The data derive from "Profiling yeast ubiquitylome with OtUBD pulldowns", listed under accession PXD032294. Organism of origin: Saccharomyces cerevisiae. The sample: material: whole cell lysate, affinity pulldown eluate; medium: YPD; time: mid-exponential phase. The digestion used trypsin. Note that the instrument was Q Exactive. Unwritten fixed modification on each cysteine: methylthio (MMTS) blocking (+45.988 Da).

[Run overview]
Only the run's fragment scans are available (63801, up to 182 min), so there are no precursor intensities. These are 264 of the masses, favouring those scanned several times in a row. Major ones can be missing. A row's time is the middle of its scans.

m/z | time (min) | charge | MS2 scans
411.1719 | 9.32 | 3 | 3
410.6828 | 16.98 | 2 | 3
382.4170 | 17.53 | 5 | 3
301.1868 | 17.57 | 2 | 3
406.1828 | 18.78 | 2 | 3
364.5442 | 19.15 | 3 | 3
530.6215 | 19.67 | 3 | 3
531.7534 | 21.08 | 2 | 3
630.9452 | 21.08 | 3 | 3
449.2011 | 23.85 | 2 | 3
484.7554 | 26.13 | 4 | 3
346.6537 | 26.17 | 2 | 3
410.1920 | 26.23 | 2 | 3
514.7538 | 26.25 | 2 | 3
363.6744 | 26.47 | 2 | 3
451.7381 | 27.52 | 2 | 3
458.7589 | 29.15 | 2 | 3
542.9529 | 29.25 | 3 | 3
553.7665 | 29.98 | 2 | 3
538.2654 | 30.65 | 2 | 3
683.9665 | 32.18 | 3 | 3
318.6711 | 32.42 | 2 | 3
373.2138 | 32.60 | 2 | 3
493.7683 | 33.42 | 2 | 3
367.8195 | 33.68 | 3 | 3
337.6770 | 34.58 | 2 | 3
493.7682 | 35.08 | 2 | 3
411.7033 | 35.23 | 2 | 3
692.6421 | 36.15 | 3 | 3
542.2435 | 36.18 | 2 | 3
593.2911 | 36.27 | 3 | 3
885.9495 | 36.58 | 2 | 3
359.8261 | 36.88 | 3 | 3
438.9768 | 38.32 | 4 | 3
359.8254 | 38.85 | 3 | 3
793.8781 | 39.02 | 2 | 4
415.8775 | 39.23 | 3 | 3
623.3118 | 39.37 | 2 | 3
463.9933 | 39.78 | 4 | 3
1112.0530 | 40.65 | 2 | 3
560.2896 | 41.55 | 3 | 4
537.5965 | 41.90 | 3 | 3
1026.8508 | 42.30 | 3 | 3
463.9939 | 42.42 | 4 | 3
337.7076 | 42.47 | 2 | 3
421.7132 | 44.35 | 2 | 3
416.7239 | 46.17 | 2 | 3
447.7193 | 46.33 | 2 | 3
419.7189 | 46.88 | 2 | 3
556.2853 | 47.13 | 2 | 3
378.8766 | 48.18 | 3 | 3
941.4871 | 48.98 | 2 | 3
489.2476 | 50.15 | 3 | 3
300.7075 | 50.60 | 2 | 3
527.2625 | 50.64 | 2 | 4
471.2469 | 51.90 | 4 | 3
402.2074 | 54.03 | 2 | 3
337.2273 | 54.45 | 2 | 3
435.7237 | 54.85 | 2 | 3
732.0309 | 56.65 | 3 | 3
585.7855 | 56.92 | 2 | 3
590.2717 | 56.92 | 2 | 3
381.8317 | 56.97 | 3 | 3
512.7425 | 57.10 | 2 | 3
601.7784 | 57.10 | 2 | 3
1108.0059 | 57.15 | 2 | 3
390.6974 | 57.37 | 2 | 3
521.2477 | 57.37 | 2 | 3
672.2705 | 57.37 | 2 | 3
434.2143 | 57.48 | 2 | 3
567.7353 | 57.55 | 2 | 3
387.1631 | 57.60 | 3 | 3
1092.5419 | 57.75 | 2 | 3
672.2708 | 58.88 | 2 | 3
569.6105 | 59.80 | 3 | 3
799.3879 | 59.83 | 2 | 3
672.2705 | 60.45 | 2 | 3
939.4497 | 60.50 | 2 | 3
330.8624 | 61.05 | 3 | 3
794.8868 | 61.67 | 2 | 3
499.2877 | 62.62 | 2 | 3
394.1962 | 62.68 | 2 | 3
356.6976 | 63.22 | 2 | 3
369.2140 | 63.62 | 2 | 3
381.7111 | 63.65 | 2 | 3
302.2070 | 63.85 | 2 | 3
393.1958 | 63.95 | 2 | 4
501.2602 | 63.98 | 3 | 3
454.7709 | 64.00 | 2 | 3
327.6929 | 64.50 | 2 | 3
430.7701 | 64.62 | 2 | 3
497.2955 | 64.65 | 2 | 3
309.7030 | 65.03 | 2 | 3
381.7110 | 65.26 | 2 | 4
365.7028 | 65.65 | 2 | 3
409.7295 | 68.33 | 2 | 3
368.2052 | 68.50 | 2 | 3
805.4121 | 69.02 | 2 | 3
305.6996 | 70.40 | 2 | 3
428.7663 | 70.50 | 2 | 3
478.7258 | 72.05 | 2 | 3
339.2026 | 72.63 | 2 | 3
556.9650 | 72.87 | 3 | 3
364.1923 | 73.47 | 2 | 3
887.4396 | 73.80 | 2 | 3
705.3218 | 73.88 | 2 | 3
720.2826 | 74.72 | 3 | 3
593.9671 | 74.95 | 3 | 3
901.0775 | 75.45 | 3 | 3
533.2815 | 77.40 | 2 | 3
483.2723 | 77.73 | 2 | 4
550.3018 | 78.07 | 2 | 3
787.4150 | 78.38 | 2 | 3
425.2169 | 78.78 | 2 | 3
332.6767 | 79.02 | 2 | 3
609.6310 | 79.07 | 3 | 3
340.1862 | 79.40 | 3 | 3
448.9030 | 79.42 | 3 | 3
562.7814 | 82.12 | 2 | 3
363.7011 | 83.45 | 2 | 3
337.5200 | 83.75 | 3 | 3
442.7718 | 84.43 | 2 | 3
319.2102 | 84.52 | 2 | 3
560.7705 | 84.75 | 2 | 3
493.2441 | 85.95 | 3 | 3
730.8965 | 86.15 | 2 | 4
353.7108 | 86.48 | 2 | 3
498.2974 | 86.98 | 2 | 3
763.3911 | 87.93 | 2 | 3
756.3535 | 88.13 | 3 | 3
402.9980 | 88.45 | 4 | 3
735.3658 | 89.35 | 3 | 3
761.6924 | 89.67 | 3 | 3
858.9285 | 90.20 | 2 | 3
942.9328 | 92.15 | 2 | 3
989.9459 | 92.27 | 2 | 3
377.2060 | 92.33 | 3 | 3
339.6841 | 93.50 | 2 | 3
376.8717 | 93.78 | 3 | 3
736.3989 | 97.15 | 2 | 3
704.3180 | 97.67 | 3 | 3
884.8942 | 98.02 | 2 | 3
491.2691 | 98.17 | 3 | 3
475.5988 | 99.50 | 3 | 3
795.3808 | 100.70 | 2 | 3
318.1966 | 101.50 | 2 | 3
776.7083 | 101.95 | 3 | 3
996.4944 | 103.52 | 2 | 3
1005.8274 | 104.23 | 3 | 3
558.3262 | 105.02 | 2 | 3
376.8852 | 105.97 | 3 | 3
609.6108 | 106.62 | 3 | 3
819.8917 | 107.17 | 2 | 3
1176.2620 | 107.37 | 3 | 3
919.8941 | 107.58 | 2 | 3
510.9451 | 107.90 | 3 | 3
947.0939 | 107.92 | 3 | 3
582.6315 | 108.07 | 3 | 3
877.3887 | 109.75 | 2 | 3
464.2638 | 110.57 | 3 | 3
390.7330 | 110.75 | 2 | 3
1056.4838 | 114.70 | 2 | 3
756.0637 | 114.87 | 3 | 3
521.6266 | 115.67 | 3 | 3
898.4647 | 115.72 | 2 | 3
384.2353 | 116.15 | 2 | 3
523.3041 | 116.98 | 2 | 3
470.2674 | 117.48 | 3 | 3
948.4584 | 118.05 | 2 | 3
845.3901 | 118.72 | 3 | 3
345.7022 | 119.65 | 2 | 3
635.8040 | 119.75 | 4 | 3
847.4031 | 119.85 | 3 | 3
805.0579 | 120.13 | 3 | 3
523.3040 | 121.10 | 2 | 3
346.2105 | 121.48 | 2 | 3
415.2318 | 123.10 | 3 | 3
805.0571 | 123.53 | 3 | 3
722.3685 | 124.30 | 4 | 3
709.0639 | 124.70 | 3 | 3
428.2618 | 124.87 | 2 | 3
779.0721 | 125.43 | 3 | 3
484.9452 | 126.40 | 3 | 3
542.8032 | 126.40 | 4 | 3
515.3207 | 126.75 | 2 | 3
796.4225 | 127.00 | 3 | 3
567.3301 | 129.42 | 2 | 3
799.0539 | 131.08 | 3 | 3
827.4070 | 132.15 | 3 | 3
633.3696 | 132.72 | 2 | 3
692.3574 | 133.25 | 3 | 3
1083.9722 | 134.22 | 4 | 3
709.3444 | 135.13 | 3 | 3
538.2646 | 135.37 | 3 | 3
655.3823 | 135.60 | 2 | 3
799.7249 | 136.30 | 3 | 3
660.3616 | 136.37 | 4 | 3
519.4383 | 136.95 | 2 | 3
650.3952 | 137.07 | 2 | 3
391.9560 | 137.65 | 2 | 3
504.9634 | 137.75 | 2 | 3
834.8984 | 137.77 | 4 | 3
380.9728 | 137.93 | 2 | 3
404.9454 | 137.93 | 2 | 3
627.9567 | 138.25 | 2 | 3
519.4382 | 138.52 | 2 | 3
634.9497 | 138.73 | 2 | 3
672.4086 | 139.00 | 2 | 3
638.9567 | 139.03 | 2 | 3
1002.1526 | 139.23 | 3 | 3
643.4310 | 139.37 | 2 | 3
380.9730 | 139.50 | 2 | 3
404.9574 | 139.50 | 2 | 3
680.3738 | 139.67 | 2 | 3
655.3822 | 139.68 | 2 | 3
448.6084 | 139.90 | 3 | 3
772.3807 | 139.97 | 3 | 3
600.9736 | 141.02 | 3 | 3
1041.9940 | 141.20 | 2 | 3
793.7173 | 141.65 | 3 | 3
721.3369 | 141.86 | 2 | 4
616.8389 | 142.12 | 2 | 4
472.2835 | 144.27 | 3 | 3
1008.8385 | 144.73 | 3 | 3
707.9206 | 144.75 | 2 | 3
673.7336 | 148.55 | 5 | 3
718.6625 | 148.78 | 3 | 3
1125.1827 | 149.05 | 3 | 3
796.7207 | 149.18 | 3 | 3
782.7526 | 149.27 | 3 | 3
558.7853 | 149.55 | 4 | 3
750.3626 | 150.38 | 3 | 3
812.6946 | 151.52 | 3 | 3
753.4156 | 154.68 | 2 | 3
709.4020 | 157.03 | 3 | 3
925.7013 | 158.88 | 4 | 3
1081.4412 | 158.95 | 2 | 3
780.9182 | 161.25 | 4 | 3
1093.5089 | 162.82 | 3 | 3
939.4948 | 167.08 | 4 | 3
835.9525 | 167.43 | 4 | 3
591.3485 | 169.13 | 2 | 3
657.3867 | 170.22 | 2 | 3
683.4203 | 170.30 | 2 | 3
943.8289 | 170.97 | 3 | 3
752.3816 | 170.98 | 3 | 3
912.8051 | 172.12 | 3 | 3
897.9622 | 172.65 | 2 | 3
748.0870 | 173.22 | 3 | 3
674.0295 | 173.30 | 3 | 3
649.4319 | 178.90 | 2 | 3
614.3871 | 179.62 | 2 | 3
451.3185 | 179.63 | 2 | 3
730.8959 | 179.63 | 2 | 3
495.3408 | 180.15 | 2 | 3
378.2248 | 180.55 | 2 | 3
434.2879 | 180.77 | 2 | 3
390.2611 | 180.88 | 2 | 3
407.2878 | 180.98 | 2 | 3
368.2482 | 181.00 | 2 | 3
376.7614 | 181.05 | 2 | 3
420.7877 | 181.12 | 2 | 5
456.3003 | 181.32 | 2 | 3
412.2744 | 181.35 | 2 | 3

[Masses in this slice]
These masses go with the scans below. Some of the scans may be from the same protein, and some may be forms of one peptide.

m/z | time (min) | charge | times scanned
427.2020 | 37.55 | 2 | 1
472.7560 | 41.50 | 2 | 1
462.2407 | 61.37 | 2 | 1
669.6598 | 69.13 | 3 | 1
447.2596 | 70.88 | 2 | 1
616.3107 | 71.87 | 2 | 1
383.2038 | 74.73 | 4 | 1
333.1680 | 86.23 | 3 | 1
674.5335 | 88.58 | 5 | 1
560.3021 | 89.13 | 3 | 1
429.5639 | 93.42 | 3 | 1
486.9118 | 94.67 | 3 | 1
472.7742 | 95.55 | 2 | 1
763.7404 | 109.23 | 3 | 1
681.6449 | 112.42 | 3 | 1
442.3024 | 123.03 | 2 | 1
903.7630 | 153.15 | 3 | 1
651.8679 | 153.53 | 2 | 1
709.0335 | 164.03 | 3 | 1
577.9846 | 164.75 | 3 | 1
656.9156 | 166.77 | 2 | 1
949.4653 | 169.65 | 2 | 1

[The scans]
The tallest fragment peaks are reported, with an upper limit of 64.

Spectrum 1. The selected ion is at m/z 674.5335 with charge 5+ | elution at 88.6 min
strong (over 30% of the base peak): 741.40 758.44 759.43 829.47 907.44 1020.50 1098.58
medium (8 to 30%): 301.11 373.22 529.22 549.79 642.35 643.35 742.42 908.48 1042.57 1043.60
Peak annotations: none made
ID: not identified

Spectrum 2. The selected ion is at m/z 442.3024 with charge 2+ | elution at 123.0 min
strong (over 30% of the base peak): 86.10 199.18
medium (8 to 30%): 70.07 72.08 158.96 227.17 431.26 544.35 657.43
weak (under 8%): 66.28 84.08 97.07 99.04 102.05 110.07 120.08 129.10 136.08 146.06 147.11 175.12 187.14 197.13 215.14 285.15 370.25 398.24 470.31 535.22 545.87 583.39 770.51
Peak annotations: 84.08 imm K-NH3 | 86.10 imm L/I | 129.10 y1-H2O | 147.11 y1 | 199.18 a2 | 227.17 b2 | 285.15 internal LGN | 398.24 internal LLGN | 431.26 y4 | 544.35 y5 | 657.43 y6 | 770.51 y7
ID: LLLLGNIK
P(correct): 99%
Also possible: nothing close
From: Putative protease AXL1 (AXL1, P40851)

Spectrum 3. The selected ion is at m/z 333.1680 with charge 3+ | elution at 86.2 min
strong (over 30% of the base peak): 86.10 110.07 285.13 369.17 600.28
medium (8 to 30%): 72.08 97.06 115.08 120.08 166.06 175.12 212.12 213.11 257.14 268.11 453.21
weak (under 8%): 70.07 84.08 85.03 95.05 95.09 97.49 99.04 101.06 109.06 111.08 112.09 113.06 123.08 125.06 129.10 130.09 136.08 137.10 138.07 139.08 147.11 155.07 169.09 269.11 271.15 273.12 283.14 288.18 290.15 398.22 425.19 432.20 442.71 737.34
Peak annotations: 86.10 imm L/I | 110.07 imm H | 112.09 imm R-NH3 | 120.08 imm F | 136.08 imm Y | 175.12 y1 | 257.14 internal FH-CO | 273.12 y2-NH3 | 285.13 internal FH | 290.15 y2 | 369.17 y5²⁺ | 398.22 b3 | 432.20 internal FHF | 442.71 y6²⁺ | 453.21 y3 | 600.28 y4 | 737.34 y5
ID: LFHFYDR
P(correct): 99%
Also possible: nothing close
From: Uncharacterized protein YNL144C (YNL144C, P53907)

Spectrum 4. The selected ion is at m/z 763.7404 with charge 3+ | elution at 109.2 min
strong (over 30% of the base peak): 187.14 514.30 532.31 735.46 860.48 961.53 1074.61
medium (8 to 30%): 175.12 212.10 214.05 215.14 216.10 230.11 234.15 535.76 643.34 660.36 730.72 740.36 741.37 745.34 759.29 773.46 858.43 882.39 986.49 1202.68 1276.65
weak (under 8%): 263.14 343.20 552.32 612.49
Peak annotations: 187.14 internal IT-CO | 212.10 internal QT-H2O | 215.14 internal IT | 216.10 b2 | 230.11 internal QT | 234.15 y2 | 343.20 internal LQT | 514.30 y5-H2O | 532.31 y5 | 535.76 b10-NH3²⁺ | 643.34 y6-NH3 | 660.36 y6 | 745.34 b7 | 773.46 y7 | 858.43 b8 | 860.48 y8 | 961.53 y9 | 986.49 b9 | 1074.61 y10 | 1202.68 y11
ID: SQKNESALQTQITSLQGQISK
P(correct): 99%
Also possible: nothing close
From: Styryl dye vacuolar localization protein 3 (SVL3, Q03088)

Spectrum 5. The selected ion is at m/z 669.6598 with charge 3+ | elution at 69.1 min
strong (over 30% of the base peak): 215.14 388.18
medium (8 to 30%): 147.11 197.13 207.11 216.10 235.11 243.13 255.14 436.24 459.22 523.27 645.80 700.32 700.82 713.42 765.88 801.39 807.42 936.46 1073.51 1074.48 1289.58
Peak annotations: 147.11 y1 | 207.11 internal YA-CO | 215.14 a2 | 216.10 internal QS | 235.11 internal YA | 243.13 b2 | 388.18 b3-H2O | 436.24 y4 | 459.22 b4-H2O | 523.27 y5 | 700.32 y13-H2O²⁺ | 700.82 y13-NH3²⁺ | 765.88 y14²⁺ | 801.39 y15²⁺ | 807.42 y8 | 936.46 y9 | 1073.51 y10 | 1289.58 y12
ID: EIYAIQSEHEGNISSTTK
P(correct): 99%
Also possible: nothing close
From: Putative protease AXL1 (AXL1, P40851)

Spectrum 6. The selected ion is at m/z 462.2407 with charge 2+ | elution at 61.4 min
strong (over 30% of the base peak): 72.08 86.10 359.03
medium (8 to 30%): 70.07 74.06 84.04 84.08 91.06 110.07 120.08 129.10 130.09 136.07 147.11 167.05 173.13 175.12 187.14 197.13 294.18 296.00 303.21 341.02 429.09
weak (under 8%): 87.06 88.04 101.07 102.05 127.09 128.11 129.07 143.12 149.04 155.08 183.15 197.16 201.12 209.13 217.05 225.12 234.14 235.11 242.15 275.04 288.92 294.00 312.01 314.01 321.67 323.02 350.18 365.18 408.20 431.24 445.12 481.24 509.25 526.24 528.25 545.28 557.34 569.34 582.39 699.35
Peak annotations: 70.07 imm P | 84.04 a1 | 84.08 imm K-NH3 | 86.10 imm L/I | 87.06 imm N | 101.07 imm Q | 110.07 imm H | 120.08 imm F | 129.10 y1-H2O | 130.09 y1-NH3 | 147.11 y1 | 197.13 a2 | 225.12 b2 | 294.18 y2 | 321.67 y5²⁺ | 350.18 y6²⁺ | 431.24 y3 | 528.25 y4-NH3 | 545.28 y4 | 699.35 y6
ID: [Gln->pyro-Glu]-QIGPNHFK
P(correct): 99%
Also possible: nothing close
From: Styryl dye vacuolar localization protein 3 (SVL3, Q03088)

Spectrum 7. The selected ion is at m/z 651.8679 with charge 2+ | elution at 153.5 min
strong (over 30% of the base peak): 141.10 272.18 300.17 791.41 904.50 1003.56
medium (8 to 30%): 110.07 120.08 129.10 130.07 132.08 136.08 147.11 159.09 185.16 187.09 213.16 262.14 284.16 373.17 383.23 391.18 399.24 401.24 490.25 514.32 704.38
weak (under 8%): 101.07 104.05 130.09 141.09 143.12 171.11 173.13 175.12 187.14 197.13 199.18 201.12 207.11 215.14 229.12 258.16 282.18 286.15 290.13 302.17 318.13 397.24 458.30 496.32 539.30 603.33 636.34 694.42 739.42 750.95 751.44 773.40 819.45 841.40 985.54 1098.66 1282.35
Peak annotations: 129.10 y1-H2O | 130.09 y1-NH3 | 147.11 y1 | 159.09 imm W | 173.13 internal LS-CO | 185.16 internal VL-CO | 187.14 internal TL-CO | 197.13 internal TL-H2O | 201.12 internal LS | 213.16 internal VL | 215.14 internal TL | 229.12 internal VE | 258.16 internal WV-CO | 262.14 y2 | 272.18 a2 | 286.15 internal WV | 300.17 b2 | 302.17 y5²⁺ | 373.17 y3-H2O | 391.18 y3 | 399.24 b3 | 401.24 internal VLST | 490.25 y4 | 603.33 y5 | 704.38 y6 | 773.40 y7-H2O | 791.41 y7 | 904.50 y8 | 1003.56 y9
ID: LWVLSTLVEDK
P(correct): 99%
Also possible: nothing close
From: SED5-binding protein 2 (SFB2, P53953)

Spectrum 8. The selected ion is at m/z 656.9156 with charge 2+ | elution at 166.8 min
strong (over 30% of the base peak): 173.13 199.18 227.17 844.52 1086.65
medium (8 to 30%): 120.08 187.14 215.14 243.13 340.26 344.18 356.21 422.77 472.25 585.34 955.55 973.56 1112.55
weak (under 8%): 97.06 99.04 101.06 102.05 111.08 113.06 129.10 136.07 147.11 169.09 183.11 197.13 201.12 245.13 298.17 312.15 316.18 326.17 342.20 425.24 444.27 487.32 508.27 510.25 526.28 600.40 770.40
Peak annotations: 102.05 imm E | 120.08 imm F | 129.10 y1-H2O | 147.11 y1 | 199.18 a2 | 215.14 internal LE-CO | 227.17 b2 | 243.13 internal LE | 245.13 internal PF | 340.26 b3 | 356.21 internal LLE | 422.77 y7²⁺ | 472.25 internal PFLN | 487.32 y4 | 585.34 internal PFLNL | 600.40 y5 | 844.52 y7 | 955.55 y8-H2O | 973.56 y8 | 1086.65 y9
ID: ILLEPFLNLLK
P(correct): 99%
Also possible: nothing close
From: Putative protease AXL1 (AXL1, P40851)

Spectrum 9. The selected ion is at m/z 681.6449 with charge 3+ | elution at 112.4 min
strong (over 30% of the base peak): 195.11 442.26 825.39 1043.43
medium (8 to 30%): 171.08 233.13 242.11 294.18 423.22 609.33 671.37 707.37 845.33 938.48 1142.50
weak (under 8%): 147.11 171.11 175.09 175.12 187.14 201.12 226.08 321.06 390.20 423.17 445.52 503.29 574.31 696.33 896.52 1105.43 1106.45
Peak annotations: 147.11 y1 | 423.17 b7²⁺ | 423.22 y3 | 609.33 y5 | 696.33 b6 | 825.39 y7 | 845.33 b7 | 938.48 y8 | 1105.43 b9
ID: KVTDHDCPYISESVFEK
P(correct): 90%
Also possible: nothing close
From: tRNA (guanosine(18)-2'-O)-methyltransferase (TRM3, Q07527)

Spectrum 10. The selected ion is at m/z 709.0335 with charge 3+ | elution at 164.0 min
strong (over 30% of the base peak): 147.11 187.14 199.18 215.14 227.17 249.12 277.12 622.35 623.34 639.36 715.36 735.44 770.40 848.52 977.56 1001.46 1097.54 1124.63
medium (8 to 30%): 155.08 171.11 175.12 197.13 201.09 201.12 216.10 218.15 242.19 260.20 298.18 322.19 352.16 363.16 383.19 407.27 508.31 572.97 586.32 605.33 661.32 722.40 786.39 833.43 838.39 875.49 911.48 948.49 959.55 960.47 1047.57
Peak annotations: 147.11 y1 | 242.19 y2-H2O | 260.20 y2 | 363.16 internal NTF | 407.27 y3 | 508.31 y4 | 605.33 y5-NH3 | 622.35 y5 | 735.44 y6 | 838.39 b8 | 848.52 y7 | 959.55 y8-H2O | 977.56 y8 | 1001.46 b9 | 1124.63 y9
ID: VKDSAYSSYFELLNTFLK
P(correct): 99%
Also possible: nothing close
From: tRNA (guanosine(18)-2'-O)-methyltransferase (TRM3, Q07527)

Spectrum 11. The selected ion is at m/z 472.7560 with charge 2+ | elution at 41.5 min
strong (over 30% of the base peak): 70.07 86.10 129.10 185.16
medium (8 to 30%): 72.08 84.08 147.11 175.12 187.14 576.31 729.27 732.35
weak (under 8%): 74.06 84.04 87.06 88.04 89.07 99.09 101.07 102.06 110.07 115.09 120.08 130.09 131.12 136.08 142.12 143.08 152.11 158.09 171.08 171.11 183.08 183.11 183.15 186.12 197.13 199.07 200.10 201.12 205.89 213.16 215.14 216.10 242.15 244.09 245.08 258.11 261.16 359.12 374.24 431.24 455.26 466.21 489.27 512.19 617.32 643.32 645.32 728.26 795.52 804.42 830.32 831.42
Peak annotations: 72.08 imm V | 84.04 imm E-H2O | 84.08 imm K-NH3 | 86.10 imm L/I | 87.06 imm N | 88.04 imm D | 102.06 imm E | 129.10 y1-H2O | 130.09 y1-NH3 | 147.11 y1 | 185.16 a2 | 213.16 b2 | 261.16 y2 | 359.12 internal DEN | 374.24 y3 | 617.32 y5 | 732.35 y6 | 831.42 y7
ID: LVDENINK
P(correct): 99%
Also possible: nothing close
From: tRNA (guanosine(18)-2'-O)-methyltransferase (TRM3, Q07527)

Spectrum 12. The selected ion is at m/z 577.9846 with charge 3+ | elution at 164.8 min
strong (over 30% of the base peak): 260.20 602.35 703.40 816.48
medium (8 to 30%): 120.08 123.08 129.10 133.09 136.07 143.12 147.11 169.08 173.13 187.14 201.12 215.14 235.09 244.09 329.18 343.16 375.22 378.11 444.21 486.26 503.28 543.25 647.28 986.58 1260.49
Peak annotations: 129.10 y1-H2O | 147.11 y1 | 173.13 internal TV-CO | 187.14 internal LT-CO | 201.12 internal TV | 215.14 internal LT | 235.09 a2 | 244.09 internal QD | 260.20 y2 | 329.18 internal TVQ | 343.16 internal VQD | 375.22 y3 | 378.11 b3 | 444.21 internal TVQD | 486.26 y4-NH3 | 503.28 y4 | 602.35 y5 | 647.28 b6 | 703.40 y6 | 816.48 y7 | 986.58 y9
ID: LCDVLGVGLLTVQDIK
P(correct): 99%
Also possible: nothing close
From: tRNA (guanosine(18)-2'-O)-methyltransferase (TRM3, Q07527)

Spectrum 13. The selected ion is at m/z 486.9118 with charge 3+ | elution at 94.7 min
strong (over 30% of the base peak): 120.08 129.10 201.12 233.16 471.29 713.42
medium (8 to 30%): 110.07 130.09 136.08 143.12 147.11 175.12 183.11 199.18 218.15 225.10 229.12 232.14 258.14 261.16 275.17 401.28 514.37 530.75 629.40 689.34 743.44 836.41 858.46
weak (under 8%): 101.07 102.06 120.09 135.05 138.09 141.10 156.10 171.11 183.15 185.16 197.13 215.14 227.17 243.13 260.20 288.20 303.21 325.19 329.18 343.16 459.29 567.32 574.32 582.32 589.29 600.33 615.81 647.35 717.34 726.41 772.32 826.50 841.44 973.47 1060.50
Peak annotations: 101.07 imm Q | 110.07 imm H | 120.08 imm F | 129.10 y1-H2O | 130.09 y1-NH3 | 147.11 y1 | 201.12 a2 | 218.15 y2 | 229.12 b2 | 258.14 internal AVS | 329.18 y3-NH3 | 459.29 y4 | 530.75 y9²⁺ | 574.32 y5 | 615.81 y11²⁺ | 689.34 y6 | 836.41 y7 | 973.47 y8 | 1060.50 y9
ID: DLAVSHFDDLQAK
P(correct): 99%
Also possible: nothing close
From: tRNA (guanosine(18)-2'-O)-methyltransferase (TRM3, Q07527)

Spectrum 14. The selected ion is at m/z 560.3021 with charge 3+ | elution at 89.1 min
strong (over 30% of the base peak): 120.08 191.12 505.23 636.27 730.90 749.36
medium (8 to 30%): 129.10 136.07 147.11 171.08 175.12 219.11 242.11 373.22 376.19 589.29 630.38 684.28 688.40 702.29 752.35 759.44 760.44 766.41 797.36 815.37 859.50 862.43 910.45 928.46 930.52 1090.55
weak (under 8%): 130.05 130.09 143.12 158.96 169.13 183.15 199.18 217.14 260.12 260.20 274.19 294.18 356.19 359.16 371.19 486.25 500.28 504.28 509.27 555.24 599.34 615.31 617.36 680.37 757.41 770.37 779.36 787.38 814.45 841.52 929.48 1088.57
Peak annotations: 120.08 imm F | 136.07 imm Y | 175.12 y1 | 191.12 a2 | 219.11 b2 | 356.19 y3-NH3 | 373.22 y3 | 589.29 y5 | 680.37 y11²⁺ | 730.90 y12²⁺ | 752.35 y6 | 757.41 y13-H2O²⁺ | 766.41 y13²⁺ | 814.45 b7 | 1090.55 y9
ID: FATLRPQIYSEPTR
P(correct): 99%
Also possible: nothing close
From: Putative protease AXL1 (AXL1, P40851)

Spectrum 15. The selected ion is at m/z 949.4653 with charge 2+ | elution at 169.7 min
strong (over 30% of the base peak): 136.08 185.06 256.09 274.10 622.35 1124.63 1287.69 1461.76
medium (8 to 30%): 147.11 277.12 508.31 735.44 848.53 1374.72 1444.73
Relative to scan 10, the neutral mass is about 227.16 Da lighter. Shared peaks include scan 10's y1, y4, y5, y6, y7 and y9.
Peak annotations: 136.08 imm Y | 147.11 y1 | 185.06 b2-H2O | 256.09 b3-H2O | 274.10 b3 | 277.12 internal FE | 508.31 y4 | 622.35 y5 | 735.44 y6 | 848.53 y7 | 1124.63 y9 | 1287.69 y10 | 1374.72 y11 | 1444.73 y12-NH3 | 1461.76 y12
ID: DSAYSSYFELLNTFLK
P(correct): 99%
Also possible: nothing close
From: tRNA (guanosine(18)-2'-O)-methyltransferase (TRM3, Q07527)

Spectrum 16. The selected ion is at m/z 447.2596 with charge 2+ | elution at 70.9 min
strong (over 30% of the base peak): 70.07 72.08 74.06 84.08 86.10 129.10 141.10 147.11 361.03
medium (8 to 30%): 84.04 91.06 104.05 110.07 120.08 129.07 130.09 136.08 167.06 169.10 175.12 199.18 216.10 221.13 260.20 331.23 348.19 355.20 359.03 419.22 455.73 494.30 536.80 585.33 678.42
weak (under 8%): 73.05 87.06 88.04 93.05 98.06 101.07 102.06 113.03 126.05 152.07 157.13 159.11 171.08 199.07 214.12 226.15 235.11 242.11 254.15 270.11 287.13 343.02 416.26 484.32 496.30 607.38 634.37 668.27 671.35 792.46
Peak annotations: 74.06 a1 | 84.08 imm K-NH3 | 86.10 imm L/I | 87.06 imm N | 129.10 y1-H2O | 130.09 y1-NH3 | 136.08 imm Y | 147.11 y1 | 199.07 b2-NH3 | 216.10 b2 | 260.20 y2 | 270.11 b3-NH3 | 287.13 b3 | 331.23 y3 | 348.19 internal ALY | 419.22 internal ALYA | 494.30 y4 | 607.38 y5 | 678.42 y6 | 792.46 y7
ID: TNALYAIK
P(correct): 99%
Also possible: nothing close
From: tRNA (guanosine(18)-2'-O)-methyltransferase (TRM3, Q07527)

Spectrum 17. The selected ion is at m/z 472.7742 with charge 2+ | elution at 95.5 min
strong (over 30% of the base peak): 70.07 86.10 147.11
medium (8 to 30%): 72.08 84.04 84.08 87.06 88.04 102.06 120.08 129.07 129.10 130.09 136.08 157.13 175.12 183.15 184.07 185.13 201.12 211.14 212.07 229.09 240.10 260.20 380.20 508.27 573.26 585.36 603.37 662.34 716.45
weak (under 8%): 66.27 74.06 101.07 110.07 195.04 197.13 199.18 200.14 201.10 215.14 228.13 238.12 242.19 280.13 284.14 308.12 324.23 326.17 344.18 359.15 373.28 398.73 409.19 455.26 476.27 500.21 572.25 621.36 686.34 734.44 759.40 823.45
Peak annotations: 74.06 imm T | 84.04 imm E-H2O | 84.08 imm K-NH3 | 86.10 imm L/I | 87.06 a1 | 102.06 imm E | 129.10 y1-H2O | 130.09 y1-NH3 | 147.11 y1 | 201.10 a2 | 212.07 b2-NH3 | 229.09 b2 | 242.19 y2-H2O | 260.20 y2 | 326.17 internal LET-H2O | 344.18 internal LET | 373.28 y3 | 585.36 y5-H2O | 603.37 y5 | 716.45 y6
ID: NNLETLLK
P(correct): 99%
Also possible: nothing close
From: SED5-binding protein 2 (SFB2, P53953)

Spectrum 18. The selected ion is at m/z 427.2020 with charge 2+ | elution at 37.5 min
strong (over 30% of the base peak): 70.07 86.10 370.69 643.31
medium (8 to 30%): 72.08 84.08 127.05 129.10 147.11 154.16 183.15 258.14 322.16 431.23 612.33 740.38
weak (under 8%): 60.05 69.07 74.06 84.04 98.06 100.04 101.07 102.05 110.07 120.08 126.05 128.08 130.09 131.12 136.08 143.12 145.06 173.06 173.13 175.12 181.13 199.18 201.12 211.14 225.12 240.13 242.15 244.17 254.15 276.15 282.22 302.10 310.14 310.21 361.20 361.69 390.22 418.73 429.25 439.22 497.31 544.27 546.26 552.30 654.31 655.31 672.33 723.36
Peak annotations: 84.04 imm E-H2O | 84.08 imm K-NH3 | 86.10 imm L/I | 102.05 imm E | 129.10 y1-H2O | 130.09 y1-NH3 | 136.08 imm Y | 145.06 a2 | 147.11 y1 | 173.06 b2 | 258.14 y2-H2O | 276.15 y2 | 302.10 b3 | 439.22 y3 | 552.30 y4
ID: GDELYEK
P(correct): 99%
Also possible: nothing close
From: tRNA (guanosine(18)-2'-O)-methyltransferase (TRM3, Q07527)

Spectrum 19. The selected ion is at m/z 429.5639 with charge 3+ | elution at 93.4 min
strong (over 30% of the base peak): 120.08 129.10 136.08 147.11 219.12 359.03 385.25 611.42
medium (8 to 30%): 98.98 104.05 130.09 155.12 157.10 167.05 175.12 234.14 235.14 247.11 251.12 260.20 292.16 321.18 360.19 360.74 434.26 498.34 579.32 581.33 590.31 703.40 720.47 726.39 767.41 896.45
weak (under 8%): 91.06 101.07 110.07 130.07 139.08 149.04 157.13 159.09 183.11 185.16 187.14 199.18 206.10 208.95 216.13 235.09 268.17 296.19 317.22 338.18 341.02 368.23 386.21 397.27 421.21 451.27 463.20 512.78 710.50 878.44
Peak annotations: 120.08 imm F | 129.10 y1-H2O | 130.09 y1-NH3 | 136.08 imm Y | 147.11 y1 | 159.09 imm W | 216.13 y2-H2O | 234.14 y2 | 235.14 a2 | 321.18 y3 | 421.21 internal YKE | 434.26 y4 | 463.20 internal EWF | 512.78 y8²⁺ | 581.33 y5 | 767.41 y6 | 878.44 y7-H2O | 896.45 y7
ID: VYKEWFISSK
P(correct): 99%
Also possible: nothing close
From: tRNA (guanosine(18)-2'-O)-methyltransferase (TRM3, Q07527)
Looks chimeric with: M[Oxidation]VLIPIR [z=2] - 175.12 y1 | 247.11 b2 | 360.19 b3 | 385.25 y3 | 498.34 y4 | 611.42 y5 | 710.50 y6

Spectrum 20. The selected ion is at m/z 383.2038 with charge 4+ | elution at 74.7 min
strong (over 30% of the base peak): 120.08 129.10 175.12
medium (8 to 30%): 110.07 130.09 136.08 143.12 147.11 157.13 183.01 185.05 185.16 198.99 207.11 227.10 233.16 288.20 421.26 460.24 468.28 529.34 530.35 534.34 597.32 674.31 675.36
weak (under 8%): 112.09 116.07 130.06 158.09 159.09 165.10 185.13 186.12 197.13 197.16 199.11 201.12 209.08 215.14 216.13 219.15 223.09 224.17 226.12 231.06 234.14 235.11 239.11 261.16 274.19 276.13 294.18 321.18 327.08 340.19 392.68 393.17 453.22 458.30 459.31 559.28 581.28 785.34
Peak annotations: 110.07 imm H | 120.08 imm F | 129.10 y1-H2O | 130.09 y1-NH3 | 147.11 y1 | 216.13 y2-H2O | 224.17 b2-H2O | 234.14 y2 | 321.18 y3 | 340.19 internal IPE | 392.68 y7-H2O²⁺ | 393.17 y7-NH3²⁺ | 468.28 b4 | 559.28 y5 | 674.31 y6 | 785.34 y7-NH3
ID: KIPEIFQDTHSSK
P(correct): 99%
Also possible: nothing close
From: SED5-binding protein 2 (SFB2, P53953)

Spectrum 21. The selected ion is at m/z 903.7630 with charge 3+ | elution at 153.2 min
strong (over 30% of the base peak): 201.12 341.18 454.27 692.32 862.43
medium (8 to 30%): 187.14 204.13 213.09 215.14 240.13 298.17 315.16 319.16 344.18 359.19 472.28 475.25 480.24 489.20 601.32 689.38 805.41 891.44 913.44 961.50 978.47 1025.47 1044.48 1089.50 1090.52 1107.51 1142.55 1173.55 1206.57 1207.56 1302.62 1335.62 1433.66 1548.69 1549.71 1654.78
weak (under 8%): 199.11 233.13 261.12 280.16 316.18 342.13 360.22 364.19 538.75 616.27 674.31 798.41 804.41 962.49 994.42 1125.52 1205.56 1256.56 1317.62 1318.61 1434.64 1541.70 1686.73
Peak annotations: 201.12 b2 | 204.13 y2 | 280.16 internal PTV-H2O | 298.17 internal PTV | 315.16 y3-H2O | 342.13 internal PDE | 364.19 b3 | 475.25 internal IYPT | 480.24 y4 | 489.20 internal PDFE | 674.31 y6-H2O | 692.32 y6 | 805.41 y7 | 862.43 y8 | 961.50 y9 | 1090.52 y10 | 1173.55 y21²⁺ | 1205.56 y11 | 1302.62 y12 | 1433.66 y13 | 1548.69 y14 | 1549.71 y14 iso1
ID: SIYPTVYSLHDMPDEVGLPDFEGK
P(correct): 99%
Also possible: nothing close
From: SED5-binding protein 2 (SFB2, P53953)

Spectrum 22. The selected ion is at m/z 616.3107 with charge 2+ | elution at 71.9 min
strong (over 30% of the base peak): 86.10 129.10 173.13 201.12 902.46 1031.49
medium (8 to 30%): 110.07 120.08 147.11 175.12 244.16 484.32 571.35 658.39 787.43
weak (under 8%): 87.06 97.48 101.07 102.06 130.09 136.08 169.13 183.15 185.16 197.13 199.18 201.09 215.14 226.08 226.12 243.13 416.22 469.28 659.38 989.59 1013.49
Peak annotations: 86.10 imm L/I | 102.06 imm E | 173.13 a2 | 175.12 y1 | 201.12 b2 | 215.14 internal IE-CO | 243.13 internal IE | 484.32 y4 | 571.35 y5 | 658.39 y6 | 787.43 y7 | 902.46 y8 | 1013.49 y9-H2O | 1031.49 y9
ID: SIEDESSPLVR
P(correct): 99%
Also possible: nothing close
From: tRNA (guanosine(18)-2'-O)-methyltransferase (TRM3, Q07527)

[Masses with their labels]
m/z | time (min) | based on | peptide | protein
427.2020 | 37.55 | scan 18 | GDELYEK | TRM3
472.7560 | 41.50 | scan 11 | LVDENINK | TRM3
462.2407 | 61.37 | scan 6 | [Gln->pyro-Glu]-QIGPNHFK | SVL3
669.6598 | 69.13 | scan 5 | EIYAIQSEHEGNISSTTK | AXL1
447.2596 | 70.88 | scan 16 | TNALYAIK | TRM3
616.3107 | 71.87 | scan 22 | SIEDESSPLVR | TRM3
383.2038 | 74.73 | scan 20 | KIPEIFQDTHSSK | SFB2
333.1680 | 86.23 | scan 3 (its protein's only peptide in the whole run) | LFHFYDR | YNL144C (rests on one peptide)
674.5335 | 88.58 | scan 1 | unknown | -
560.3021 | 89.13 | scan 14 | FATLRPQIYSEPTR | AXL1
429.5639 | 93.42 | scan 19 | VYKEWFISSK | TRM3
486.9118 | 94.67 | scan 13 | DLAVSHFDDLQAK | TRM3
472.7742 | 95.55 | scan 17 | NNLETLLK | SFB2
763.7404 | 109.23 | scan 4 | SQKNESALQTQITSLQGQISK | SVL3
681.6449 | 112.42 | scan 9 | KVTDHDCPYISESVFEK | TRM3
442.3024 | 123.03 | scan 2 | LLLLGNIK | AXL1
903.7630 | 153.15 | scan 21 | SIYPTVYSLHDMPDEVGLPDFEGK | SFB2
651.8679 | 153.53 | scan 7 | LWVLSTLVEDK | SFB2
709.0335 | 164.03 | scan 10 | VKDSAYSSYFELLNTFLK | TRM3
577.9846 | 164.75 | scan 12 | LCDVLGVGLLTVQDIK | TRM3
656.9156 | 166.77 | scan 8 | ILLEPFLNLLK | AXL1
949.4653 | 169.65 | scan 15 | DSAYSSYFELLNTFLK | TRM3

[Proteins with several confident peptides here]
- Scans 2, 5, 8 and 14: 4 peptides of Putative protease AXL1 (AXL1, P40851). These scans cover residues 149-166, 520-527, 604-617 and 973-983 of its 1208 residues.
- Scans 4 and 6: 2 peptides of Styryl dye vacuolar localization protein 3 (SVL3, Q03088). These scans cover residues 146-153 and 365-385 of its 825 residues.
- Scans 7, 17, 20 and 21: 4 peptides of SED5-binding protein 2 (SFB2, P53953). These scans cover residues 357-377, 707-730 and 846-856 of its 876 residues.
- Scans 9, 10, 11, 12, 13, 15, 16, 18, 19 and 22: 10 peptides of tRNA (guanosine(18)-2'-O)-methyltransferase (TRM3, Q07527). These scans cover residues 562-574, 726-743, 765-772, 948-954, 990-997, 1037-1057, 1202-1218 and 1305-1320 of its 1436 residues.